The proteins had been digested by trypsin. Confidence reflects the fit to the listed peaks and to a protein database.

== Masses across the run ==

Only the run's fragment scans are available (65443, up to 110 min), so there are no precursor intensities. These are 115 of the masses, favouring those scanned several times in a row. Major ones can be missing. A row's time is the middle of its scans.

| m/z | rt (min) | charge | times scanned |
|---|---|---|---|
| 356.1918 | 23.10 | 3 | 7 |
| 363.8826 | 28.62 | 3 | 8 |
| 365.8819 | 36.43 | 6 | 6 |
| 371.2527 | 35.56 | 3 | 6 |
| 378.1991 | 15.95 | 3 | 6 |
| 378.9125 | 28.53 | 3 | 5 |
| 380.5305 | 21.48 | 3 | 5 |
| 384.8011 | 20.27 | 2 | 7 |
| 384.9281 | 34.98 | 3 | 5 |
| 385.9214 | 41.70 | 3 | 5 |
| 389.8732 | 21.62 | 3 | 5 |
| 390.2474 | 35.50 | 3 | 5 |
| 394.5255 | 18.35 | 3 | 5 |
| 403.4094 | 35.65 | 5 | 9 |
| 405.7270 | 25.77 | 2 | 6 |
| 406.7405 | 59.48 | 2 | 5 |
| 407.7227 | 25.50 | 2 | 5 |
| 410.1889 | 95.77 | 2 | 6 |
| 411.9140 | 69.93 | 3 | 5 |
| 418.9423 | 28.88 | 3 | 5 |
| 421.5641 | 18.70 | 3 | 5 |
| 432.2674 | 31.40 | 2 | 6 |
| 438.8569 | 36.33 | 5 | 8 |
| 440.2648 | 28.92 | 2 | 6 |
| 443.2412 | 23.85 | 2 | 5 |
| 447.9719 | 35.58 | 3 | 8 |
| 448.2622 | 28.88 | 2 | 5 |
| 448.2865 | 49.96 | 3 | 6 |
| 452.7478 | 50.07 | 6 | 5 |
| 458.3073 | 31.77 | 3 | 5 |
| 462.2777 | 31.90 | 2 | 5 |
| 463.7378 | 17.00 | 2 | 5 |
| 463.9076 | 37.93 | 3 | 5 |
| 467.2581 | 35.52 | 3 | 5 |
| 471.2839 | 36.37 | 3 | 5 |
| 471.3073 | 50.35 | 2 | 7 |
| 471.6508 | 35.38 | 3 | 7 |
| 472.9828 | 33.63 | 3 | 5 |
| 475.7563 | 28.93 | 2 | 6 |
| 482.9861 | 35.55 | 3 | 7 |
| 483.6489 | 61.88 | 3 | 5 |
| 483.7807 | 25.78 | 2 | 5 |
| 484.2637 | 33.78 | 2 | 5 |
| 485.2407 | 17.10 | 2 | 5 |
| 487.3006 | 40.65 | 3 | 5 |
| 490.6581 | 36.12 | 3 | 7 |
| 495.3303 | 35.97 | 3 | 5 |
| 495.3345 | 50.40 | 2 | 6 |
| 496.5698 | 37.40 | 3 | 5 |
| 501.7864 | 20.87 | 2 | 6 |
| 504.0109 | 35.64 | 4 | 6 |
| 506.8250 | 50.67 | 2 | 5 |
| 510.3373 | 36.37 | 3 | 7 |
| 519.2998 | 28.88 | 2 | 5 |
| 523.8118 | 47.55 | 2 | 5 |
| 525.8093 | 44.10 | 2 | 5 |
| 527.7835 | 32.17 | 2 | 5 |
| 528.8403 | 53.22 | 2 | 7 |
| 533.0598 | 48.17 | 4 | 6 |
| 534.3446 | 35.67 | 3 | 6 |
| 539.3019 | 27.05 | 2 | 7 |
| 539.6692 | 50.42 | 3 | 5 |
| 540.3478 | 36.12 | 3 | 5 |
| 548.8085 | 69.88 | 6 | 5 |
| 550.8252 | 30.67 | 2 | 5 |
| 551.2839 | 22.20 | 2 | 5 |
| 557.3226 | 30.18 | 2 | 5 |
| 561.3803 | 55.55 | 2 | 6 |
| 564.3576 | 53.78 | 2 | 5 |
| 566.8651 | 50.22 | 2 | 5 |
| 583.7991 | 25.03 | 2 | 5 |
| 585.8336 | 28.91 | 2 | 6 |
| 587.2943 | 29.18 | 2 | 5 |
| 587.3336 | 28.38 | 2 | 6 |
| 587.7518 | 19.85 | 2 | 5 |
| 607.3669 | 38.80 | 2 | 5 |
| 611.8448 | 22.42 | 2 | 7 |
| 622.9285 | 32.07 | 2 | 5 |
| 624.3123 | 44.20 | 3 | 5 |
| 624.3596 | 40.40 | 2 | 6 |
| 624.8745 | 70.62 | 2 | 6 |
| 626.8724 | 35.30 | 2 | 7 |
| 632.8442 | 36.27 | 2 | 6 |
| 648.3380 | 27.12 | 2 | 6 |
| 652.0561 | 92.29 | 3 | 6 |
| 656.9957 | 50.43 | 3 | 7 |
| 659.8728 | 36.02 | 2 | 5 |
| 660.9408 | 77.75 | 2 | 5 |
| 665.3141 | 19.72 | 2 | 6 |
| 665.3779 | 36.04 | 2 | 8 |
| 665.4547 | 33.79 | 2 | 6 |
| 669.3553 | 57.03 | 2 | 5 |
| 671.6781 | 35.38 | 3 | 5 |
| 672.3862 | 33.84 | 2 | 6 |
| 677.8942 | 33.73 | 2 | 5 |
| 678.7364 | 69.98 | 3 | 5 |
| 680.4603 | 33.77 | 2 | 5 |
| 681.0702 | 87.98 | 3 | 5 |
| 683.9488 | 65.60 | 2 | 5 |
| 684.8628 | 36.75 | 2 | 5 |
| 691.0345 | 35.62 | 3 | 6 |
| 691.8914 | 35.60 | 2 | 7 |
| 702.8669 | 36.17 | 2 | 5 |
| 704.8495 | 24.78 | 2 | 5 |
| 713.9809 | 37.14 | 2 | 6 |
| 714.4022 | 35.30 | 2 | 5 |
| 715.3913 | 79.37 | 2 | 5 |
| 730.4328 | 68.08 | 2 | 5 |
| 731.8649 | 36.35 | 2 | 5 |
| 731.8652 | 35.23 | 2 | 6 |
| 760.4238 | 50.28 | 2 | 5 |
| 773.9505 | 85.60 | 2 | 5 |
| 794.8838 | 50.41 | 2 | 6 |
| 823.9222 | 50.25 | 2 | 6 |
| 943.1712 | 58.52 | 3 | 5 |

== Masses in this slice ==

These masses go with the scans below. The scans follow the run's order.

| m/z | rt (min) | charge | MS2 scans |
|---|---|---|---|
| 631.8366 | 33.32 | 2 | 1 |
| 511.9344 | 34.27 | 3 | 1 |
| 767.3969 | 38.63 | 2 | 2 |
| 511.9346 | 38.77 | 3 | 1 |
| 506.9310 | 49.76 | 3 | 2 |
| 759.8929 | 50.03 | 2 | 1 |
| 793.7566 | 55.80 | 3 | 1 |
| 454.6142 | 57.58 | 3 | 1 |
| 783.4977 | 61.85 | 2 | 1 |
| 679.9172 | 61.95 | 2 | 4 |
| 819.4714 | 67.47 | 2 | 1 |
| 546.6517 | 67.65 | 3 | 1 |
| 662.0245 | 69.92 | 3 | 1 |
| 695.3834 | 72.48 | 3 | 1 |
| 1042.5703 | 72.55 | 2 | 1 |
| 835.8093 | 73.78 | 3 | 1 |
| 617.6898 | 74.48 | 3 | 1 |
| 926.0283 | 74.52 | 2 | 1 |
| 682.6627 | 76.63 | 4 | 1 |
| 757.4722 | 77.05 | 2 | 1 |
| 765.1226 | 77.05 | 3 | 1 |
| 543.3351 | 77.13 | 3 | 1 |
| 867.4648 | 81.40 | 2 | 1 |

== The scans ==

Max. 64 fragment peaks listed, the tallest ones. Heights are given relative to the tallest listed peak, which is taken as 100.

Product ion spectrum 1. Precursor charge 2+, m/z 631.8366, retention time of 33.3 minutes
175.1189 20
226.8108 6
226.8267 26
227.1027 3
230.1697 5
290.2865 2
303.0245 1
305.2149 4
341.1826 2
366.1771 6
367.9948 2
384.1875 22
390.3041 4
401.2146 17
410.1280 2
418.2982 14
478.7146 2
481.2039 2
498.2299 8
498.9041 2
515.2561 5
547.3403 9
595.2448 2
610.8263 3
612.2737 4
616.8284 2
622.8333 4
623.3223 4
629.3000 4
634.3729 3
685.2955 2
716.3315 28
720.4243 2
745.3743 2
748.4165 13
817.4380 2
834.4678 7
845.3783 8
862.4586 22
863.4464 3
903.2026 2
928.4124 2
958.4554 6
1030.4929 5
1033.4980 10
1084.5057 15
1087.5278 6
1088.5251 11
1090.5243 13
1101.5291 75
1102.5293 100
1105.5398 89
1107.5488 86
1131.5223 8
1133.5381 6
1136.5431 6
Interpreted peaks:
175.12: y1
401.21: y3
515.26: y4
629.30: y5
716.33: y6
845.38: y7
418.30: b1
547.34: b2
634.37: b3
748.42: b4
862.46: b5
384.19: y3-NH3
498.23: y4-NH3
612.27: y5-NH3
390.30: a1
720.42: a4
834.47: a5
622.83: precursor-H2O²⁺
623.32: precursor-NH3²⁺
305.21: intact tag
Interpretation: [TMTpro]-LESNNPER
Certainty: 99%

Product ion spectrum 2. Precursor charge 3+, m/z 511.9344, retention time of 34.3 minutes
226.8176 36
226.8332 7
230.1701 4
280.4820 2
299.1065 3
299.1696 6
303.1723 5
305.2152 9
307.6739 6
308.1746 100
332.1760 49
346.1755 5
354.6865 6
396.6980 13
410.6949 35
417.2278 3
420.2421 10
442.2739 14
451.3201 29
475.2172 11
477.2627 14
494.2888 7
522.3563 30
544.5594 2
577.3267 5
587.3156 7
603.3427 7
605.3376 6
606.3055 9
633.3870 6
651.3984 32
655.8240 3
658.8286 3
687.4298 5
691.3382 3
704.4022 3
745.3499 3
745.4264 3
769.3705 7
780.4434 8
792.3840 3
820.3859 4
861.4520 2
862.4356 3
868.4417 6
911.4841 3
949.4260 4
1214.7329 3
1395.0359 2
Interpreted peaks:
451.32: y1
522.36: y2
651.40: y3
780.44: y4
911.48: y5
633.39: y3-H2O
305.22: intact tag
Interpretation: [TMTpro]-NGM[Oxidation]MEEAK[TMTpro]
Certainty: 90%
Also possible: [TMTpro]-NGMM[Oxidation]EEAK[TMTpro] - 10%

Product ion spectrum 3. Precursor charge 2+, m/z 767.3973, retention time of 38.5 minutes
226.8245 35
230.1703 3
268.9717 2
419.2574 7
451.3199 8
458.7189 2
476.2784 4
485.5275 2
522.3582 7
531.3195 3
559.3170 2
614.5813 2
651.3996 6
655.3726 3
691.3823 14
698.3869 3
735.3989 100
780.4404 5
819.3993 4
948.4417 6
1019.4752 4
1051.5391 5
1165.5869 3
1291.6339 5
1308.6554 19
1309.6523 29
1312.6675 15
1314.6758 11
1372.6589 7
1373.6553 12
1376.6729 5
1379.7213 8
The same neutral mass as scan 2, at another charge, but 4 min later. A modification may sit on another residue here, which would move the fragments between the two sites. Shared peaks include that scan's y1, y2, y3 and y4.
Interpreted peaks:
451.32: y1
522.36: y2
651.40: y3
780.44: y4
419.26: b1
476.28: b2
1051.54: y7-CH4SO
819.40: b5-CH4SO
948.44: b6-CH4SO
1019.48: b7-CH4SO
735.40: precursor-CH4SO²⁺
Interpretation: [TMTpro]-NGMM[Oxidation]EEAK[TMTpro]
Certainty: 55%
Also possible: [TMTpro]-NGM[Oxidation]MEEAK[TMTpro] - 35%

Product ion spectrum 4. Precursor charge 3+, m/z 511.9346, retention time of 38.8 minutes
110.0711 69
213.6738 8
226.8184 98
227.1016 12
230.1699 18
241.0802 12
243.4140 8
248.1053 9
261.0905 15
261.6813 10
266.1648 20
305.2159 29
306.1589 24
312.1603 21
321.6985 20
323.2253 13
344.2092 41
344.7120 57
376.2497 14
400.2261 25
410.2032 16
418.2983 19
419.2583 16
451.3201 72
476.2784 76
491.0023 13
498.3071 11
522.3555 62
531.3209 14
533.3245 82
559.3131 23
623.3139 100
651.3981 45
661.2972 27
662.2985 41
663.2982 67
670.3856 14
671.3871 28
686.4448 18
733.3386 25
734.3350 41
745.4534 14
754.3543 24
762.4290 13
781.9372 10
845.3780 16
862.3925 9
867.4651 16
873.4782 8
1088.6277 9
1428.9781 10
Same precursor as scan 2, but 4 min later. Recurring here: scan 2's y1, y2 and y3.
Interpreted peaks:
451.32: y1
522.36: y2
261.68: y2²⁺
651.40: y3
419.26: b1
476.28: b2
623.31: b3
754.35: b4
762.43: y4-H2O
559.31: b3-CH4SO
305.22: intact tag
Interpretation: [TMTpro]-NGM[Oxidation]MEEAK[TMTpro]
Certainty: 99%

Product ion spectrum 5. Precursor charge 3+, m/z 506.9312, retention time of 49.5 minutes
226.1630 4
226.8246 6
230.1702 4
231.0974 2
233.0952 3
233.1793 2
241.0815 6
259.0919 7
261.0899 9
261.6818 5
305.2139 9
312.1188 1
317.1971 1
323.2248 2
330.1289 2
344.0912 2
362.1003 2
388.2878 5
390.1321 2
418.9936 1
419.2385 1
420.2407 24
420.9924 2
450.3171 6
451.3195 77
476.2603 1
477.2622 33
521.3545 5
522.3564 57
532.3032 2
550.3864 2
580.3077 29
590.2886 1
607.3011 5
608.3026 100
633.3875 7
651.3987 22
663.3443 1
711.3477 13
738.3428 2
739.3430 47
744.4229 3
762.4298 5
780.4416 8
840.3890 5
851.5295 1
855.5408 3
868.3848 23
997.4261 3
Against scan 2, this peptide measures about 15.01 Da lighter. Recurring here: scan 2's y1, y2, y3 and y4.
Interpreted peaks:
451.32: y1
226.16: y1²⁺
522.36: y2
261.68: y2²⁺
651.40: y3
780.44: y4
420.24: b1
477.26: b2
608.30: b3
739.34: b4
868.38: b5
997.43: b6
633.39: y3-H2O
317.20: y3-H2O²⁺
762.43: y4-H2O
590.29: b3-H2O
580.31: a3
711.35: a4
840.39: a5
231.10: int(EE-CO)
233.10: int(ME-CO)
241.08: int(EE-H2O)
259.09: int(EE)
261.09: int(ME)
312.12: int(EEA-H2O)
330.13: int(EEA)
390.13: int(MEE)
305.21: intact tag
Interpretation: [TMTpro]-N[Deamidated]GMMEEAK[TMTpro]
Certainty: 99%

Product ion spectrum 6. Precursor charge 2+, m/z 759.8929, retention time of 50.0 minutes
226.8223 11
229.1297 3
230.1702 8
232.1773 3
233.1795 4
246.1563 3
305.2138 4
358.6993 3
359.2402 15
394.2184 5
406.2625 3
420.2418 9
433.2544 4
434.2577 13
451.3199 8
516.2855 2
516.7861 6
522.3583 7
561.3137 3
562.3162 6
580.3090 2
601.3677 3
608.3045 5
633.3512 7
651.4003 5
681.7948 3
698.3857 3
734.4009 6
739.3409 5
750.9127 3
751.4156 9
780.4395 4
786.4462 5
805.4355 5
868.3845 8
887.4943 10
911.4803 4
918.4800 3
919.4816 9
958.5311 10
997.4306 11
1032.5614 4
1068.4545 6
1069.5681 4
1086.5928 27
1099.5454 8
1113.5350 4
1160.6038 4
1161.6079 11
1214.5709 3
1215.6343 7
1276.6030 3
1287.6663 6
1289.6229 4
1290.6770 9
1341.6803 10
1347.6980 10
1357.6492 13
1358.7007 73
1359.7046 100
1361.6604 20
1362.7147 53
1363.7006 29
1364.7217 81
Same neutral mass as scan 5, in a different charge state. Shared peaks include scan 5's b3, b4, b5, b6, y1, y2, y3 and y4.
Interpreted peaks:
451.32: y1
522.36: y2
651.40: y3
780.44: y4
911.48: y5
1099.55: y7
420.24: b1
608.30: b3
739.34: b4
868.38: b5
997.43: b6
1068.45: b7
580.31: a3
305.21: intact tag
Interpretation: [TMTpro]-N[Deamidated]GMMEEAK[TMTpro]
Certainty: 85%
Also possible: anything else - 15%

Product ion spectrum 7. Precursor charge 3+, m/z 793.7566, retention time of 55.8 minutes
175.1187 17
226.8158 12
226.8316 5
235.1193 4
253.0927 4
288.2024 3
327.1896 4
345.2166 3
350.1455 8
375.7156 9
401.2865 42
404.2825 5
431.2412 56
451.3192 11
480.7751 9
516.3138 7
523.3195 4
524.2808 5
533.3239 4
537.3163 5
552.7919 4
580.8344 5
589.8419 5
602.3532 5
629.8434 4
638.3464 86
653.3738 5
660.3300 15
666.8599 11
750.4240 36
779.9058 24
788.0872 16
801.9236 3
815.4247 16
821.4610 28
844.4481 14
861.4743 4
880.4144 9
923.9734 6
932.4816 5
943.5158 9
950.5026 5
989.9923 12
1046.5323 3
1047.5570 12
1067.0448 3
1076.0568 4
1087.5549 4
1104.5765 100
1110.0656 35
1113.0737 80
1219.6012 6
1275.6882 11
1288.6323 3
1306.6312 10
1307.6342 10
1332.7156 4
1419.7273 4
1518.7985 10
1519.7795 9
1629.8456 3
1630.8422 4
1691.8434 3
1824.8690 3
Interpreted peaks:
175.12: y1
288.20: y2
401.29: y3
516.31: y4
653.37: y5
327.19: y5²⁺
750.42: y6
375.72: y6²⁺
821.46: y7
950.50: y8
1047.56: y9
524.28: y9²⁺
1104.58: y10
552.79: y10²⁺
1219.60: y11
1306.63: y12
1419.73: y13
1518.80: y14
923.97: y17²⁺
404.28: b1
533.32: b2
345.22: b3²⁺
861.47: b5
431.24: b5²⁺
480.78: b6²⁺
537.32: b7²⁺
580.83: b8²⁺
1275.69: b9
638.35: b9²⁺
1332.72: b10
666.86: b10²⁺
779.91: b12²⁺
1629.85: b13
815.42: b13²⁺
932.48: b15²⁺
989.99: b16²⁺
1046.53: b17²⁺
1087.55: y10-NH3
1288.63: y12-H2O
844.45: b5-NH3
943.52: b6-NH3
788.09: precursor-NH3³⁺
235.12: int(PH)
253.09: int(HD)
350.15: int(PHD)
1307.63: y12 iso1
1630.84: b13 iso1
Interpretation: [TMTpro]-VERGDVISDGPEAPHDILR
Certainty: 99%

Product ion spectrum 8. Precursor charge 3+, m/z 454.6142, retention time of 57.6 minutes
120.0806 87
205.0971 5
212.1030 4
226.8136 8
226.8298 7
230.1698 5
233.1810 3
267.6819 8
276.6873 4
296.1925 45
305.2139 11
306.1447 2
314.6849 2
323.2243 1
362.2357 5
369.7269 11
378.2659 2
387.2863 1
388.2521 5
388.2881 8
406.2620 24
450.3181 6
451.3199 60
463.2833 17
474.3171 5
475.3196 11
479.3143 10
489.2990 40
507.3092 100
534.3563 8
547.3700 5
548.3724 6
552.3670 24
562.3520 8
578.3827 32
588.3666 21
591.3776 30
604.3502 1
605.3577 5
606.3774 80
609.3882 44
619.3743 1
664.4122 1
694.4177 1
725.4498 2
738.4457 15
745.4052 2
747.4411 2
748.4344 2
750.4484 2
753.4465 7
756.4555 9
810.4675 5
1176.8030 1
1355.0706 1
Interpreted peaks:
451.32: y1
552.37: y2
276.69: y2²⁺
609.39: y3
756.46: y4
406.26: b1
507.31: b2
606.38: b3
753.45: b4
810.47: b5
534.36: y2-H2O
267.68: y2-H2O²⁺
591.38: y3-H2O
296.19: y3-H2O²⁺
738.45: y4-H2O
369.73: y4-H2O²⁺
489.30: b2-H2O
588.37: b3-H2O
378.27: a1
479.31: a2
578.38: a3
725.45: a4
205.10: int(FG)
306.14: int(FGT)
120.08: Imm-F
305.21: intact tag
Interpretation: [TMTpro]-TTVFGTK[TMTpro]
Certainty: 99%

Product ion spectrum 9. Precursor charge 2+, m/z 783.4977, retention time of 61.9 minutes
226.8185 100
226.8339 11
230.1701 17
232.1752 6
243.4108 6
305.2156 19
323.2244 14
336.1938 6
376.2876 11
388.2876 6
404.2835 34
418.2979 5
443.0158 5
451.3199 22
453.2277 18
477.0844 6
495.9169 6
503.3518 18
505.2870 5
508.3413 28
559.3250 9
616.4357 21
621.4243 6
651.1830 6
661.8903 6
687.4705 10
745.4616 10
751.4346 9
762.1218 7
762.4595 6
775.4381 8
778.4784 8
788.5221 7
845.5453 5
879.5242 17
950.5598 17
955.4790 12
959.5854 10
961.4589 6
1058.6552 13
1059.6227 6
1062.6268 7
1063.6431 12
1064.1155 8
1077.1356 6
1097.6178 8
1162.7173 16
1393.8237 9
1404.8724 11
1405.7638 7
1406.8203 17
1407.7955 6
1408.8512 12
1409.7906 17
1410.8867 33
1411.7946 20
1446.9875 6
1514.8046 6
Interpreted peaks:
451.32: y1
508.34: y2
778.48: y5
879.52: y6
950.56: y7
1063.64: y8
1162.72: y9
404.28: b1
503.35: b2
616.44: b3
687.47: b4
788.52: b5
845.55: b6
959.59: b7
1058.66: b8
376.29: a1
305.22: intact tag
Interpretation: [TMTpro]-VVLATGNVGK[TMTpro]
Certainty: 99%

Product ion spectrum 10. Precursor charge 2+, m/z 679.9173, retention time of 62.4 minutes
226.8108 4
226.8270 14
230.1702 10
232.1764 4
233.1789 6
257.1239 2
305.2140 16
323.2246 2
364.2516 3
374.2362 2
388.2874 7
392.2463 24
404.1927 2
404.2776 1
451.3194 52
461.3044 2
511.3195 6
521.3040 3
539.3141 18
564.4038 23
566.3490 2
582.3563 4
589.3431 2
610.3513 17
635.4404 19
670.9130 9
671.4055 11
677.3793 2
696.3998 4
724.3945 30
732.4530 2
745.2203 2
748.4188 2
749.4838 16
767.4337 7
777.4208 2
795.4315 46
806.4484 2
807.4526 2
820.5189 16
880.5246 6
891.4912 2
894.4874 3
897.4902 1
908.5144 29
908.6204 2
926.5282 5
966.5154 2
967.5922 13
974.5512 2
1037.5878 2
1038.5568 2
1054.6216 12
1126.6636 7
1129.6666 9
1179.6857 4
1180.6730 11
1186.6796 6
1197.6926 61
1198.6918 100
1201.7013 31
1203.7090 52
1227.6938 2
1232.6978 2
Interpreted peaks:
451.32: y1
564.40: y2
635.44: y3
749.48: y4
820.52: y5
967.59: y6
392.25: b1
539.31: b2
610.35: b3
724.39: b4
795.43: b5
908.51: b6
732.45: y4-NH3
521.30: b2-H2O
777.42: b5-H2O
891.49: b6-NH3
364.25: a1
511.32: a2
582.36: a3
696.40: a4
767.43: a5
880.52: a6
670.91: precursor-H2O²⁺
671.41: precursor-NH3²⁺
257.12: int(ANA)
404.19: int(FANA)
305.21: intact tag
Interpretation: [TMTpro]-SFANALK[TMTpro]
Certainty: 99%

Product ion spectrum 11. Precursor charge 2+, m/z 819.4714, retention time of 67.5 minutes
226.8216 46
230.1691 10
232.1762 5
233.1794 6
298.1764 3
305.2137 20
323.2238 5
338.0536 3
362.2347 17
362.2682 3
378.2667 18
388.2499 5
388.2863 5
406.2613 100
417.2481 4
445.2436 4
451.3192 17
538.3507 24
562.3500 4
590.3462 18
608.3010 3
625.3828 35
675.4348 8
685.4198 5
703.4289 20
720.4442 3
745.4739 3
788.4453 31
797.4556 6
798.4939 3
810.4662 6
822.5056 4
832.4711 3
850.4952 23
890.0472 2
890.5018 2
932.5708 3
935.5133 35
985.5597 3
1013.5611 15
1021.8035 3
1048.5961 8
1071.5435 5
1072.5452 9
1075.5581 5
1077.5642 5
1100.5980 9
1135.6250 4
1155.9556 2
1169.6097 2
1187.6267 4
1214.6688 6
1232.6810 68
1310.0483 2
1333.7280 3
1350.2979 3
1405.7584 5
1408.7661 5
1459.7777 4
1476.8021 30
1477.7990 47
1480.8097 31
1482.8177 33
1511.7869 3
Interpreted peaks:
451.32: y1
538.35: y2
625.38: y3
788.45: y4
935.51: y5
1048.60: y6
1135.63: y7
1232.68: y8
406.26: b1
590.35: b3
703.43: b4
850.50: b5
1013.56: b6
1100.60: b7
1187.63: b8
1214.67: y8-H2O
685.42: b4-H2O
1169.61: b8-H2O
378.27: a1
562.35: a3
675.43: a4
822.51: a5
985.56: a6
810.47: precursor-H2O²⁺
298.18: int(PSI)
445.24: int(PSIF)
305.21: intact tag
Interpretation: [TMTpro]-TPSIFYSSK[TMTpro]
Certainty: 99%

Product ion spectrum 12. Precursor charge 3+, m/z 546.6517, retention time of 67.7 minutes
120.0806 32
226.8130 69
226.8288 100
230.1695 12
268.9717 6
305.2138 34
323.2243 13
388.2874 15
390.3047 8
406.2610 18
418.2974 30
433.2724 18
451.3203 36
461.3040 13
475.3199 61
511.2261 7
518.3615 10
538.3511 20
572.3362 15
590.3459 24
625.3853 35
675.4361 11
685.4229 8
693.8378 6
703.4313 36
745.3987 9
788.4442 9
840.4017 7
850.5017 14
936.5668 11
Same neutral mass as scan 11, in a different charge state and at about the same time. The peaks in common include that scan's b1, b3, b4, b5, y1, y2, y3 and y4.
Interpreted peaks:
451.32: y1
538.35: y2
625.39: y3
788.44: y4
406.26: b1
590.35: b3
703.43: b4
850.50: b5
572.34: b3-H2O
685.42: b4-H2O
475.32: a2
675.44: a4
120.08: Imm-F
305.21: intact tag
Interpretation: [TMTpro]-TPSIFYSSK[TMTpro]
Certainty: 99%

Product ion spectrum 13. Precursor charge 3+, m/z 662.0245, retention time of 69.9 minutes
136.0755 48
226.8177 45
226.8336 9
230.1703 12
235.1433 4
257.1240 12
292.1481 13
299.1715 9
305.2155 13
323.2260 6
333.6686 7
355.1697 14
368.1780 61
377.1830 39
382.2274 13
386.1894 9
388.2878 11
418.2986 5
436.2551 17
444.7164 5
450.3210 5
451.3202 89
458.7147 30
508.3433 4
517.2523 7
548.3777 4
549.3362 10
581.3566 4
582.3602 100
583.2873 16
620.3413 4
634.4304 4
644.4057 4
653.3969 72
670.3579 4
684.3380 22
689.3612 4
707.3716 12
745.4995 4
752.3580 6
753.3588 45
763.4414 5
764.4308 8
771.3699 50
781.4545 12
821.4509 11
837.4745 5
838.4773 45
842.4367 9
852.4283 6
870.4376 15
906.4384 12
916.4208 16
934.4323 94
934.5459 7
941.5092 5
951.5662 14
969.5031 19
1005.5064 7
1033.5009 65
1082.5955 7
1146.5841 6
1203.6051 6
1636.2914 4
Interpreted peaks:
451.32: y1
582.36: y2
653.40: y3
781.45: y4
838.48: y5
951.57: y6
436.26: b1
583.29: b2
684.34: b3
771.37: b4
934.43: b5
1033.50: b6
1146.58: b7
1203.61: b8
763.44: y4-H2O
764.43: y4-NH3
821.45: y5-NH3
620.34: b3-CH4SO
707.37: b4-CH4SO
753.36: b4-H2O
870.44: b5-CH4SO
916.42: b5-H2O
969.50: b6-CH4SO
906.44: a5
1005.51: a6
257.12: int(GQA)
299.17: int(IGQ)
136.08: Imm-Y
305.22: intact tag
Interpretation: [TMTpro]-MM[Oxidation]TSYVIGQAMK[TMTpro]
Certainty: 98%

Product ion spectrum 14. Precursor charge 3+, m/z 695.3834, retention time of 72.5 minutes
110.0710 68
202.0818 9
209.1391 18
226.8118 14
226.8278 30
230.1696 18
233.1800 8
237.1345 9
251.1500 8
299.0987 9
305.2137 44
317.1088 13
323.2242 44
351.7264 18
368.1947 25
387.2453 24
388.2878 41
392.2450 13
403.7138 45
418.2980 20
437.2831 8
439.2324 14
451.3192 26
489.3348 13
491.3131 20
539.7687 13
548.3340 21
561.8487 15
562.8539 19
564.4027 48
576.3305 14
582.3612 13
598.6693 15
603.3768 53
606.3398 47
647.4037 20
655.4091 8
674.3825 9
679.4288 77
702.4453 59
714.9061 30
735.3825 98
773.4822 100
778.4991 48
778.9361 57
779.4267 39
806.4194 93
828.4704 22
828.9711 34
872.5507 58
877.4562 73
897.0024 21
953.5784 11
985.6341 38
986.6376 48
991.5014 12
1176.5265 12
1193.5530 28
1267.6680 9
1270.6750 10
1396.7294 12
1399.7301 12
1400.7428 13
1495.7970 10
Interpreted peaks:
564.40: y2
679.43: y3
778.50: y4
392.25: b1
491.31: b2
606.34: b3
735.38: b4
806.42: b5
877.46: b6
991.50: b7
1193.55: b9
1176.53: b9-NH3
299.10: int(NSD-H2O)
317.11: int(NSD)
647.40: int(VDK[TMTpro])
305.21: intact tag
Interpretation: [TMTpro]-SVDEAANSDIVDK[TMTpro]L
Certainty: 99%

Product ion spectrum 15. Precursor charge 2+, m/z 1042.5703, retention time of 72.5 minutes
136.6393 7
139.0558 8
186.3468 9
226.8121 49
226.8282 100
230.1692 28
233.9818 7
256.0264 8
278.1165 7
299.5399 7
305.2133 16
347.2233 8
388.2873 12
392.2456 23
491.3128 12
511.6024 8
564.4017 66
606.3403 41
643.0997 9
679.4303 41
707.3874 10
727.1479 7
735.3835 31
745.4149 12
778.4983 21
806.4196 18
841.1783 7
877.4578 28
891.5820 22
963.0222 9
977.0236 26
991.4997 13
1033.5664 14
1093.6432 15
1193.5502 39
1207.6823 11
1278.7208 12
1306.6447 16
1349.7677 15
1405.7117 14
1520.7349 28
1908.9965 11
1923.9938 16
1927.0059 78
Same neutral mass as scan 14, in a different charge state and at about the same time. Recurring here: scan 14's b4, b5, b6, b7, b9, y2, y3 and y4.
Interpreted peaks:
564.40: y2
679.43: y3
778.50: y4
891.58: y5
1093.64: y7
1207.68: y8
1278.72: y9
1349.77: y10
392.25: b1
491.31: b2
606.34: b3
735.38: b4
806.42: b5
877.46: b6
991.50: b7
1193.55: b9
1306.64: b10
1405.71: b11
1520.73: b12
977.02: b13²⁺
707.39: a4
1033.57: precursor-H2O²⁺
305.21: intact tag
Interpretation: [TMTpro]-SVDEAANSDIVDK[TMTpro]L
Certainty: 99%

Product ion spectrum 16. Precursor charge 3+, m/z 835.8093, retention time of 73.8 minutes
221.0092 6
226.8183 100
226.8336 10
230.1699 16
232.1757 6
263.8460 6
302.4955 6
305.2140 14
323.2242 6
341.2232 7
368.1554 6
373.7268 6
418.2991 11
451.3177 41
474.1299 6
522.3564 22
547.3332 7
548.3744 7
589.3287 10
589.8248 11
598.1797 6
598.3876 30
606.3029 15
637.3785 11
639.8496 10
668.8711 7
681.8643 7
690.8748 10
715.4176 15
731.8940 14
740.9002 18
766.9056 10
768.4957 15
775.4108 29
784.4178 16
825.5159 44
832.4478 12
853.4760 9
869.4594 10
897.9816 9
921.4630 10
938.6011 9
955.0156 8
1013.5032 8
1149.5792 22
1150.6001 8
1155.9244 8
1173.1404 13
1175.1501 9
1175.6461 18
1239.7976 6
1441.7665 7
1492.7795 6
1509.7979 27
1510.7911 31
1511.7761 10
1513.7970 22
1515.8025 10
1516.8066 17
Interpreted peaks:
451.32: y1
598.39: y2
768.50: y4
825.52: y5
938.60: y6
715.42: y11²⁺
373.73: b4²⁺
589.33: b9²⁺
639.85: b10²⁺
740.90: b12²⁺
784.42: b13²⁺
869.46: b15²⁺
897.98: b16²⁺
681.86: b11-NH3²⁺
731.89: b12-H2O²⁺
775.41: b13-H2O²⁺
832.45: b14-NH3²⁺
305.21: intact tag
589.82: b9²⁺ iso1
Interpretation: [TMTpro]-GIRDATSATTTTSLGGLFK[TMTpro]
Certainty: 99%

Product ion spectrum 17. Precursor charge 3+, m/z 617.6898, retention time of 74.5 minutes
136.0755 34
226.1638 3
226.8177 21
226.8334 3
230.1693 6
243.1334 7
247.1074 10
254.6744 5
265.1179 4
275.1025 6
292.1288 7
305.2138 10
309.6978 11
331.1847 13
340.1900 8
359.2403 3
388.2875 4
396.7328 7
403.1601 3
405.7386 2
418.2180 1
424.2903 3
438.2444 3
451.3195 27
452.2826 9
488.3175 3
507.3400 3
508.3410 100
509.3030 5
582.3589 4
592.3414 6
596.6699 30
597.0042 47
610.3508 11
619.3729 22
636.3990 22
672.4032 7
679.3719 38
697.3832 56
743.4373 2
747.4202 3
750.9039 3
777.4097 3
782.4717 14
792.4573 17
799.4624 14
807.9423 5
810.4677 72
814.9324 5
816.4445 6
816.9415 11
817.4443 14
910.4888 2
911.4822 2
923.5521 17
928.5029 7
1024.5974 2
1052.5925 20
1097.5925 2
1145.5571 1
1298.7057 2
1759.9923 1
Interpreted peaks:
451.32: y1
226.16: y1²⁺
508.34: y2
254.67: y2²⁺
636.40: y3
799.46: y4
928.50: y5
452.28: b1
509.30: b2
610.35: b3
697.38: b4
810.47: b5
923.55: b6
1052.59: b7
619.37: y3-NH3
910.49: y5-H2O
911.48: y5-NH3
592.34: b3-H2O
679.37: b4-H2O
792.46: b5-H2O
424.29: a1
582.36: a3
782.47: a5
1024.60: a7
243.13: int(IE)
292.13: int(YQ)
136.08: Imm-Y
305.21: intact tag
Interpretation: [TMTpro]-FGTSLIEYQGK[TMTpro]
Certainty: 99%

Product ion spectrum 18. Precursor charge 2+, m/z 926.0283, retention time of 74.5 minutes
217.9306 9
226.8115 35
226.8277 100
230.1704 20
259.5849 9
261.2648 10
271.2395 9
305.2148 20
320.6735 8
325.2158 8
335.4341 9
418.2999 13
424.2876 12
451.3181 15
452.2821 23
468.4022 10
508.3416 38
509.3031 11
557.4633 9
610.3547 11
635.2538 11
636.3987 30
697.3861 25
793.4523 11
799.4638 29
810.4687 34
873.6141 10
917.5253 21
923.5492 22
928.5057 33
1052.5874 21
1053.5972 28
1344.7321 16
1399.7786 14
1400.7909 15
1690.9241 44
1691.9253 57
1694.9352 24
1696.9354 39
The same neutral mass as scan 17, at another charge and at about the same time. Shared peaks include that scan's b5, b6, b7, y1, y2, y3, y4 and y5.
Interpreted peaks:
451.32: y1
508.34: y2
636.40: y3
799.46: y4
928.51: y5
1399.78: y10
452.28: b1
509.30: b2
610.35: b3
697.39: b4
810.47: b5
923.55: b6
1052.59: b7
424.29: a1
917.53: precursor-NH3²⁺
305.21: intact tag
1400.79: y10 iso1
Interpretation: [TMTpro]-FGTSLIEYQGK[TMTpro]
Certainty: 99%

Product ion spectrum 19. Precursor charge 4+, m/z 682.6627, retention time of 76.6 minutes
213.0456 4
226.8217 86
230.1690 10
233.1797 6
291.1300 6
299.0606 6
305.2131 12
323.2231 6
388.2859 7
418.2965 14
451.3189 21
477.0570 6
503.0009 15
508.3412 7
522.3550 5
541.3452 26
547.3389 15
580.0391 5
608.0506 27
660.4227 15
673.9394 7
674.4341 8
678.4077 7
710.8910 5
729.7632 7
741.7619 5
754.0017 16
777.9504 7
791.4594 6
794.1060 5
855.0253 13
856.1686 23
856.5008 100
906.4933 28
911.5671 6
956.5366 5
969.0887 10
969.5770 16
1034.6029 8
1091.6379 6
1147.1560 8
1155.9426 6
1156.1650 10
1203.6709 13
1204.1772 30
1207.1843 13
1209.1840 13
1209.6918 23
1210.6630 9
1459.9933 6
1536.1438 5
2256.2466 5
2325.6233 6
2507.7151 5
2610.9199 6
Interpreted peaks:
541.35: y5
754.00: y8²⁺
503.00: y8³⁺
855.03: y10²⁺
911.57: y11²⁺
608.05: y11³⁺
969.09: y12²⁺
1034.60: y13²⁺
418.30: b1
547.34: b2
660.42: b3
791.46: b4
906.49: b5
729.76: b11³⁺
1147.16: y15-NH3²⁺
678.41: precursor-NH3⁴⁺
305.21: intact tag
Interpretation: [TMTpro]-LELMDISDTK[TMTpro]K[TMTpro]PGVLR
Certainty: 99%

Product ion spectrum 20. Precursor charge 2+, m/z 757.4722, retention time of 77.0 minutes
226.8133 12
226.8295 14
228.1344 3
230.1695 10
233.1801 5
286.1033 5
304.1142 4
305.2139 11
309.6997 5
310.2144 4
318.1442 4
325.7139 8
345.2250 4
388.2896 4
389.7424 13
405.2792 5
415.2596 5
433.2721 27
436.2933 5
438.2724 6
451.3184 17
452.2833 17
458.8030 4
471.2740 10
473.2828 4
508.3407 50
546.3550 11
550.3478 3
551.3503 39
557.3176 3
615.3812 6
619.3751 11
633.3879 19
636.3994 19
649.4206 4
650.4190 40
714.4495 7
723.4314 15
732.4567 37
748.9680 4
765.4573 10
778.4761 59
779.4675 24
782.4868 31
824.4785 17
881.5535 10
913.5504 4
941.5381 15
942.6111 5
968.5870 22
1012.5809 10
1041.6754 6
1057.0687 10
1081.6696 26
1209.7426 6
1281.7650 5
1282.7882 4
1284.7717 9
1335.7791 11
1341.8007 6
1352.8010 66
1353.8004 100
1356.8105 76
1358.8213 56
Interpreted peaks:
345.23: y3
473.28: y4
782.49: y7
881.55: y8
968.59: y9
1081.67: y10
433.27: b1
546.36: b2
633.39: b3
732.46: b4
765.46: y7-NH3
615.38: b3-H2O
714.45: b4-H2O
405.28: a1
310.21: int(VPI)
438.27: int(PIVQ)
305.21: intact tag
Interpretation: [TMTpro]-QLSVPIVQLGR
Certainty: 99%
Probably co-isolated: [TMTpro]-FVVQYATDSMTSQGK[TMTpro], 3+, precursor 757.40. Ions: y1 451.32, y2 508.34, b2 551.35, y3 636.40, b3 650.42, y4 723.43, b4 778.48, y5 824.48, b5 941.54, b6 1012.58

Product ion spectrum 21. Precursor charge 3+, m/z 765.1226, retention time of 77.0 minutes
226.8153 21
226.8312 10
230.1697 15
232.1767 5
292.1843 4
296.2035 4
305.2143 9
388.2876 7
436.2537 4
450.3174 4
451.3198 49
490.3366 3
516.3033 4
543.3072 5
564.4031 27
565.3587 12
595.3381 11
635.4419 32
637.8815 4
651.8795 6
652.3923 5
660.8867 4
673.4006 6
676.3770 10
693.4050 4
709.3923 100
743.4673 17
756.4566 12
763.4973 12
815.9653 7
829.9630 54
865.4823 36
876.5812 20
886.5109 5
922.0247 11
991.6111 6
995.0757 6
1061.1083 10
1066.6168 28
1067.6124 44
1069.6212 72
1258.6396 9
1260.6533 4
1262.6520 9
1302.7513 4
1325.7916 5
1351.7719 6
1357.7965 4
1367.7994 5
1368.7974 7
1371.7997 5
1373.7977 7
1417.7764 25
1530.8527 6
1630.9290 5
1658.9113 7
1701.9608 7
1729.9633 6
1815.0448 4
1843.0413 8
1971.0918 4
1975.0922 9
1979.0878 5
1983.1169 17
Interpreted peaks:
451.32: y1
564.40: y2
635.44: y3
763.50: y4
876.58: y5
991.61: y6
436.25: b1
693.41: b3
516.30: b6²⁺
595.34: b8²⁺
1302.75: b9
651.88: b9²⁺
1417.78: b10
709.39: b10²⁺
1530.85: b11
1658.91: b12
829.96: b12²⁺
1729.96: b13
865.48: b13²⁺
1843.04: b14
922.02: b14²⁺
1373.80: y10-NH3
676.38: b3-NH3
886.51: b5-NH3
543.31: b7-NH3²⁺
1630.93: a12
1701.96: a13
1815.04: a14
305.21: intact tag
Interpretation: [TMTpro]-MTRPIQASLDLQALK[TMTpro]
Certainty: 99%

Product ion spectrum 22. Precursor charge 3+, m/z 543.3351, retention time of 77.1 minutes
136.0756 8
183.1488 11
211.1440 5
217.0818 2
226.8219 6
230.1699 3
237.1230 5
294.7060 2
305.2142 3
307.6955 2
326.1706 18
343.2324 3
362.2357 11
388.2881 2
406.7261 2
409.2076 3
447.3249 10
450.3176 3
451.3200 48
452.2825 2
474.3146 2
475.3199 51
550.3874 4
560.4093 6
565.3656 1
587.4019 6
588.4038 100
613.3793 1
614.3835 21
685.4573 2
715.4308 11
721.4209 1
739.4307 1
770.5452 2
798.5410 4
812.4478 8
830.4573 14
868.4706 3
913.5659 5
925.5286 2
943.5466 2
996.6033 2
Interpreted peaks:
451.32: y1
614.38: y2
307.70: y2²⁺
715.43: y3
830.46: y4
943.55: y5
362.24: b1
475.32: b2
588.40: b3
685.46: b4
798.54: b5
913.57: b6
812.45: y4-H2O
406.73: y4-H2O²⁺
925.53: y5-H2O
996.60: b7-H2O
447.32: a2
560.41: a3
770.55: a5
183.15: int(LP-CO)
211.14: int(LP)
217.08: int(DT)
326.17: int(PID)
136.08: Imm-Y
305.21: intact tag
Interpretation: [TMTpro]-GILPIDTYK[TMTpro]
Certainty: 99%

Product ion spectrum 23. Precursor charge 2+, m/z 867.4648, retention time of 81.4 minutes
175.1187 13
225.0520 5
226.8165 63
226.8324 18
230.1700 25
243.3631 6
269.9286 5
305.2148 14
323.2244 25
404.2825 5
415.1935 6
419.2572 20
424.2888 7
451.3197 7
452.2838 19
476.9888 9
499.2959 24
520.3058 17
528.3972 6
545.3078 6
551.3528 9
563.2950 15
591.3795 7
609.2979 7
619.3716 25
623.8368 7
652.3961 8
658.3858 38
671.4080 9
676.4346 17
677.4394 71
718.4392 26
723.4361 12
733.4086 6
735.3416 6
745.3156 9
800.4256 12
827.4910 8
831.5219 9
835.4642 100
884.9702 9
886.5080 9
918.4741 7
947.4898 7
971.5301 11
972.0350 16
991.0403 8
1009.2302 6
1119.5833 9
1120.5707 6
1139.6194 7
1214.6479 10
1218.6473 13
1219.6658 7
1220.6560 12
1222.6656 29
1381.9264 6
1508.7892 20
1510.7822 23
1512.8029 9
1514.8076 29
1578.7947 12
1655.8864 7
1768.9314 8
Interpreted peaks:
175.12: y1
563.30: y5
735.34: y7
452.28: b1
551.35: b2
652.40: b3
723.44: b4
886.51: b5
499.30: y5-CH4SO
947.49: y9-CH4SO
1119.58: y11-CH4SO
1218.65: y12-CH4SO
424.29: a1
835.46: precursor-CH4SO²⁺
305.21: intact tag
Interpretation: [TMTpro]-FVTAYLGDAGM[Oxidation]LR
Certainty: 90%

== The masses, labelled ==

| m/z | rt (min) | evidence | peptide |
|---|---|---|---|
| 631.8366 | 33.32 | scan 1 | [TMTpro]-LESNNPER |
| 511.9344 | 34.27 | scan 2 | [TMTpro]-NGM[Oxidation]MEEAK[TMTpro] (site uncertain) |
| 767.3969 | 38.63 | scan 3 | [TMTpro]-NGMM[Oxidation]EEAK[TMTpro] (site uncertain) |
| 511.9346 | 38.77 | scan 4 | [TMTpro]-NGM[Oxidation]MEEAK[TMTpro] |
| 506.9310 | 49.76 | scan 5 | [TMTpro]-N[Deamidated]GMMEEAK[TMTpro] |
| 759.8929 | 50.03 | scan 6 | [TMTpro]-N[Deamidated]GMMEEAK[TMTpro] |
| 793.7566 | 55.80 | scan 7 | [TMTpro]-VERGDVISDGPEAPHDILR |
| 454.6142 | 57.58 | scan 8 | [TMTpro]-TTVFGTK[TMTpro] |
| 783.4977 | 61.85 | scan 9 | [TMTpro]-VVLATGNVGK[TMTpro] |
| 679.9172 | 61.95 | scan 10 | [TMTpro]-SFANALK[TMTpro] |
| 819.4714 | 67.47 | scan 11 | [TMTpro]-TPSIFYSSK[TMTpro] |
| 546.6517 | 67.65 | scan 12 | [TMTpro]-TPSIFYSSK[TMTpro] |
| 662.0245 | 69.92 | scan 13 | [TMTpro]-MM[Oxidation]TSYVIGQAMK[TMTpro] |
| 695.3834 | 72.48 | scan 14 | [TMTpro]-SVDEAANSDIVDK[TMTpro]L |
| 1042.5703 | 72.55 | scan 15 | [TMTpro]-SVDEAANSDIVDK[TMTpro]L |
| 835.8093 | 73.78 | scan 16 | [TMTpro]-GIRDATSATTTTSLGGLFK[TMTpro] |
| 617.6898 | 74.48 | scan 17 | [TMTpro]-FGTSLIEYQGK[TMTpro] |
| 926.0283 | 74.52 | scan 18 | [TMTpro]-FGTSLIEYQGK[TMTpro] |
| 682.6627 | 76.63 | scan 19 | [TMTpro]-LELMDISDTK[TMTpro]K[TMTpro]PGVLR |
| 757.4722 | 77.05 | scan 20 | [TMTpro]-QLSVPIVQLGR |
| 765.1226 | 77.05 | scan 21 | [TMTpro]-MTRPIQASLDLQALK[TMTpro] |
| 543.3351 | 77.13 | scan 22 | [TMTpro]-GILPIDTYK[TMTpro] |
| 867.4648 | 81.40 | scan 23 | [TMTpro]-FVTAYLGDAGM[Oxidation]LR |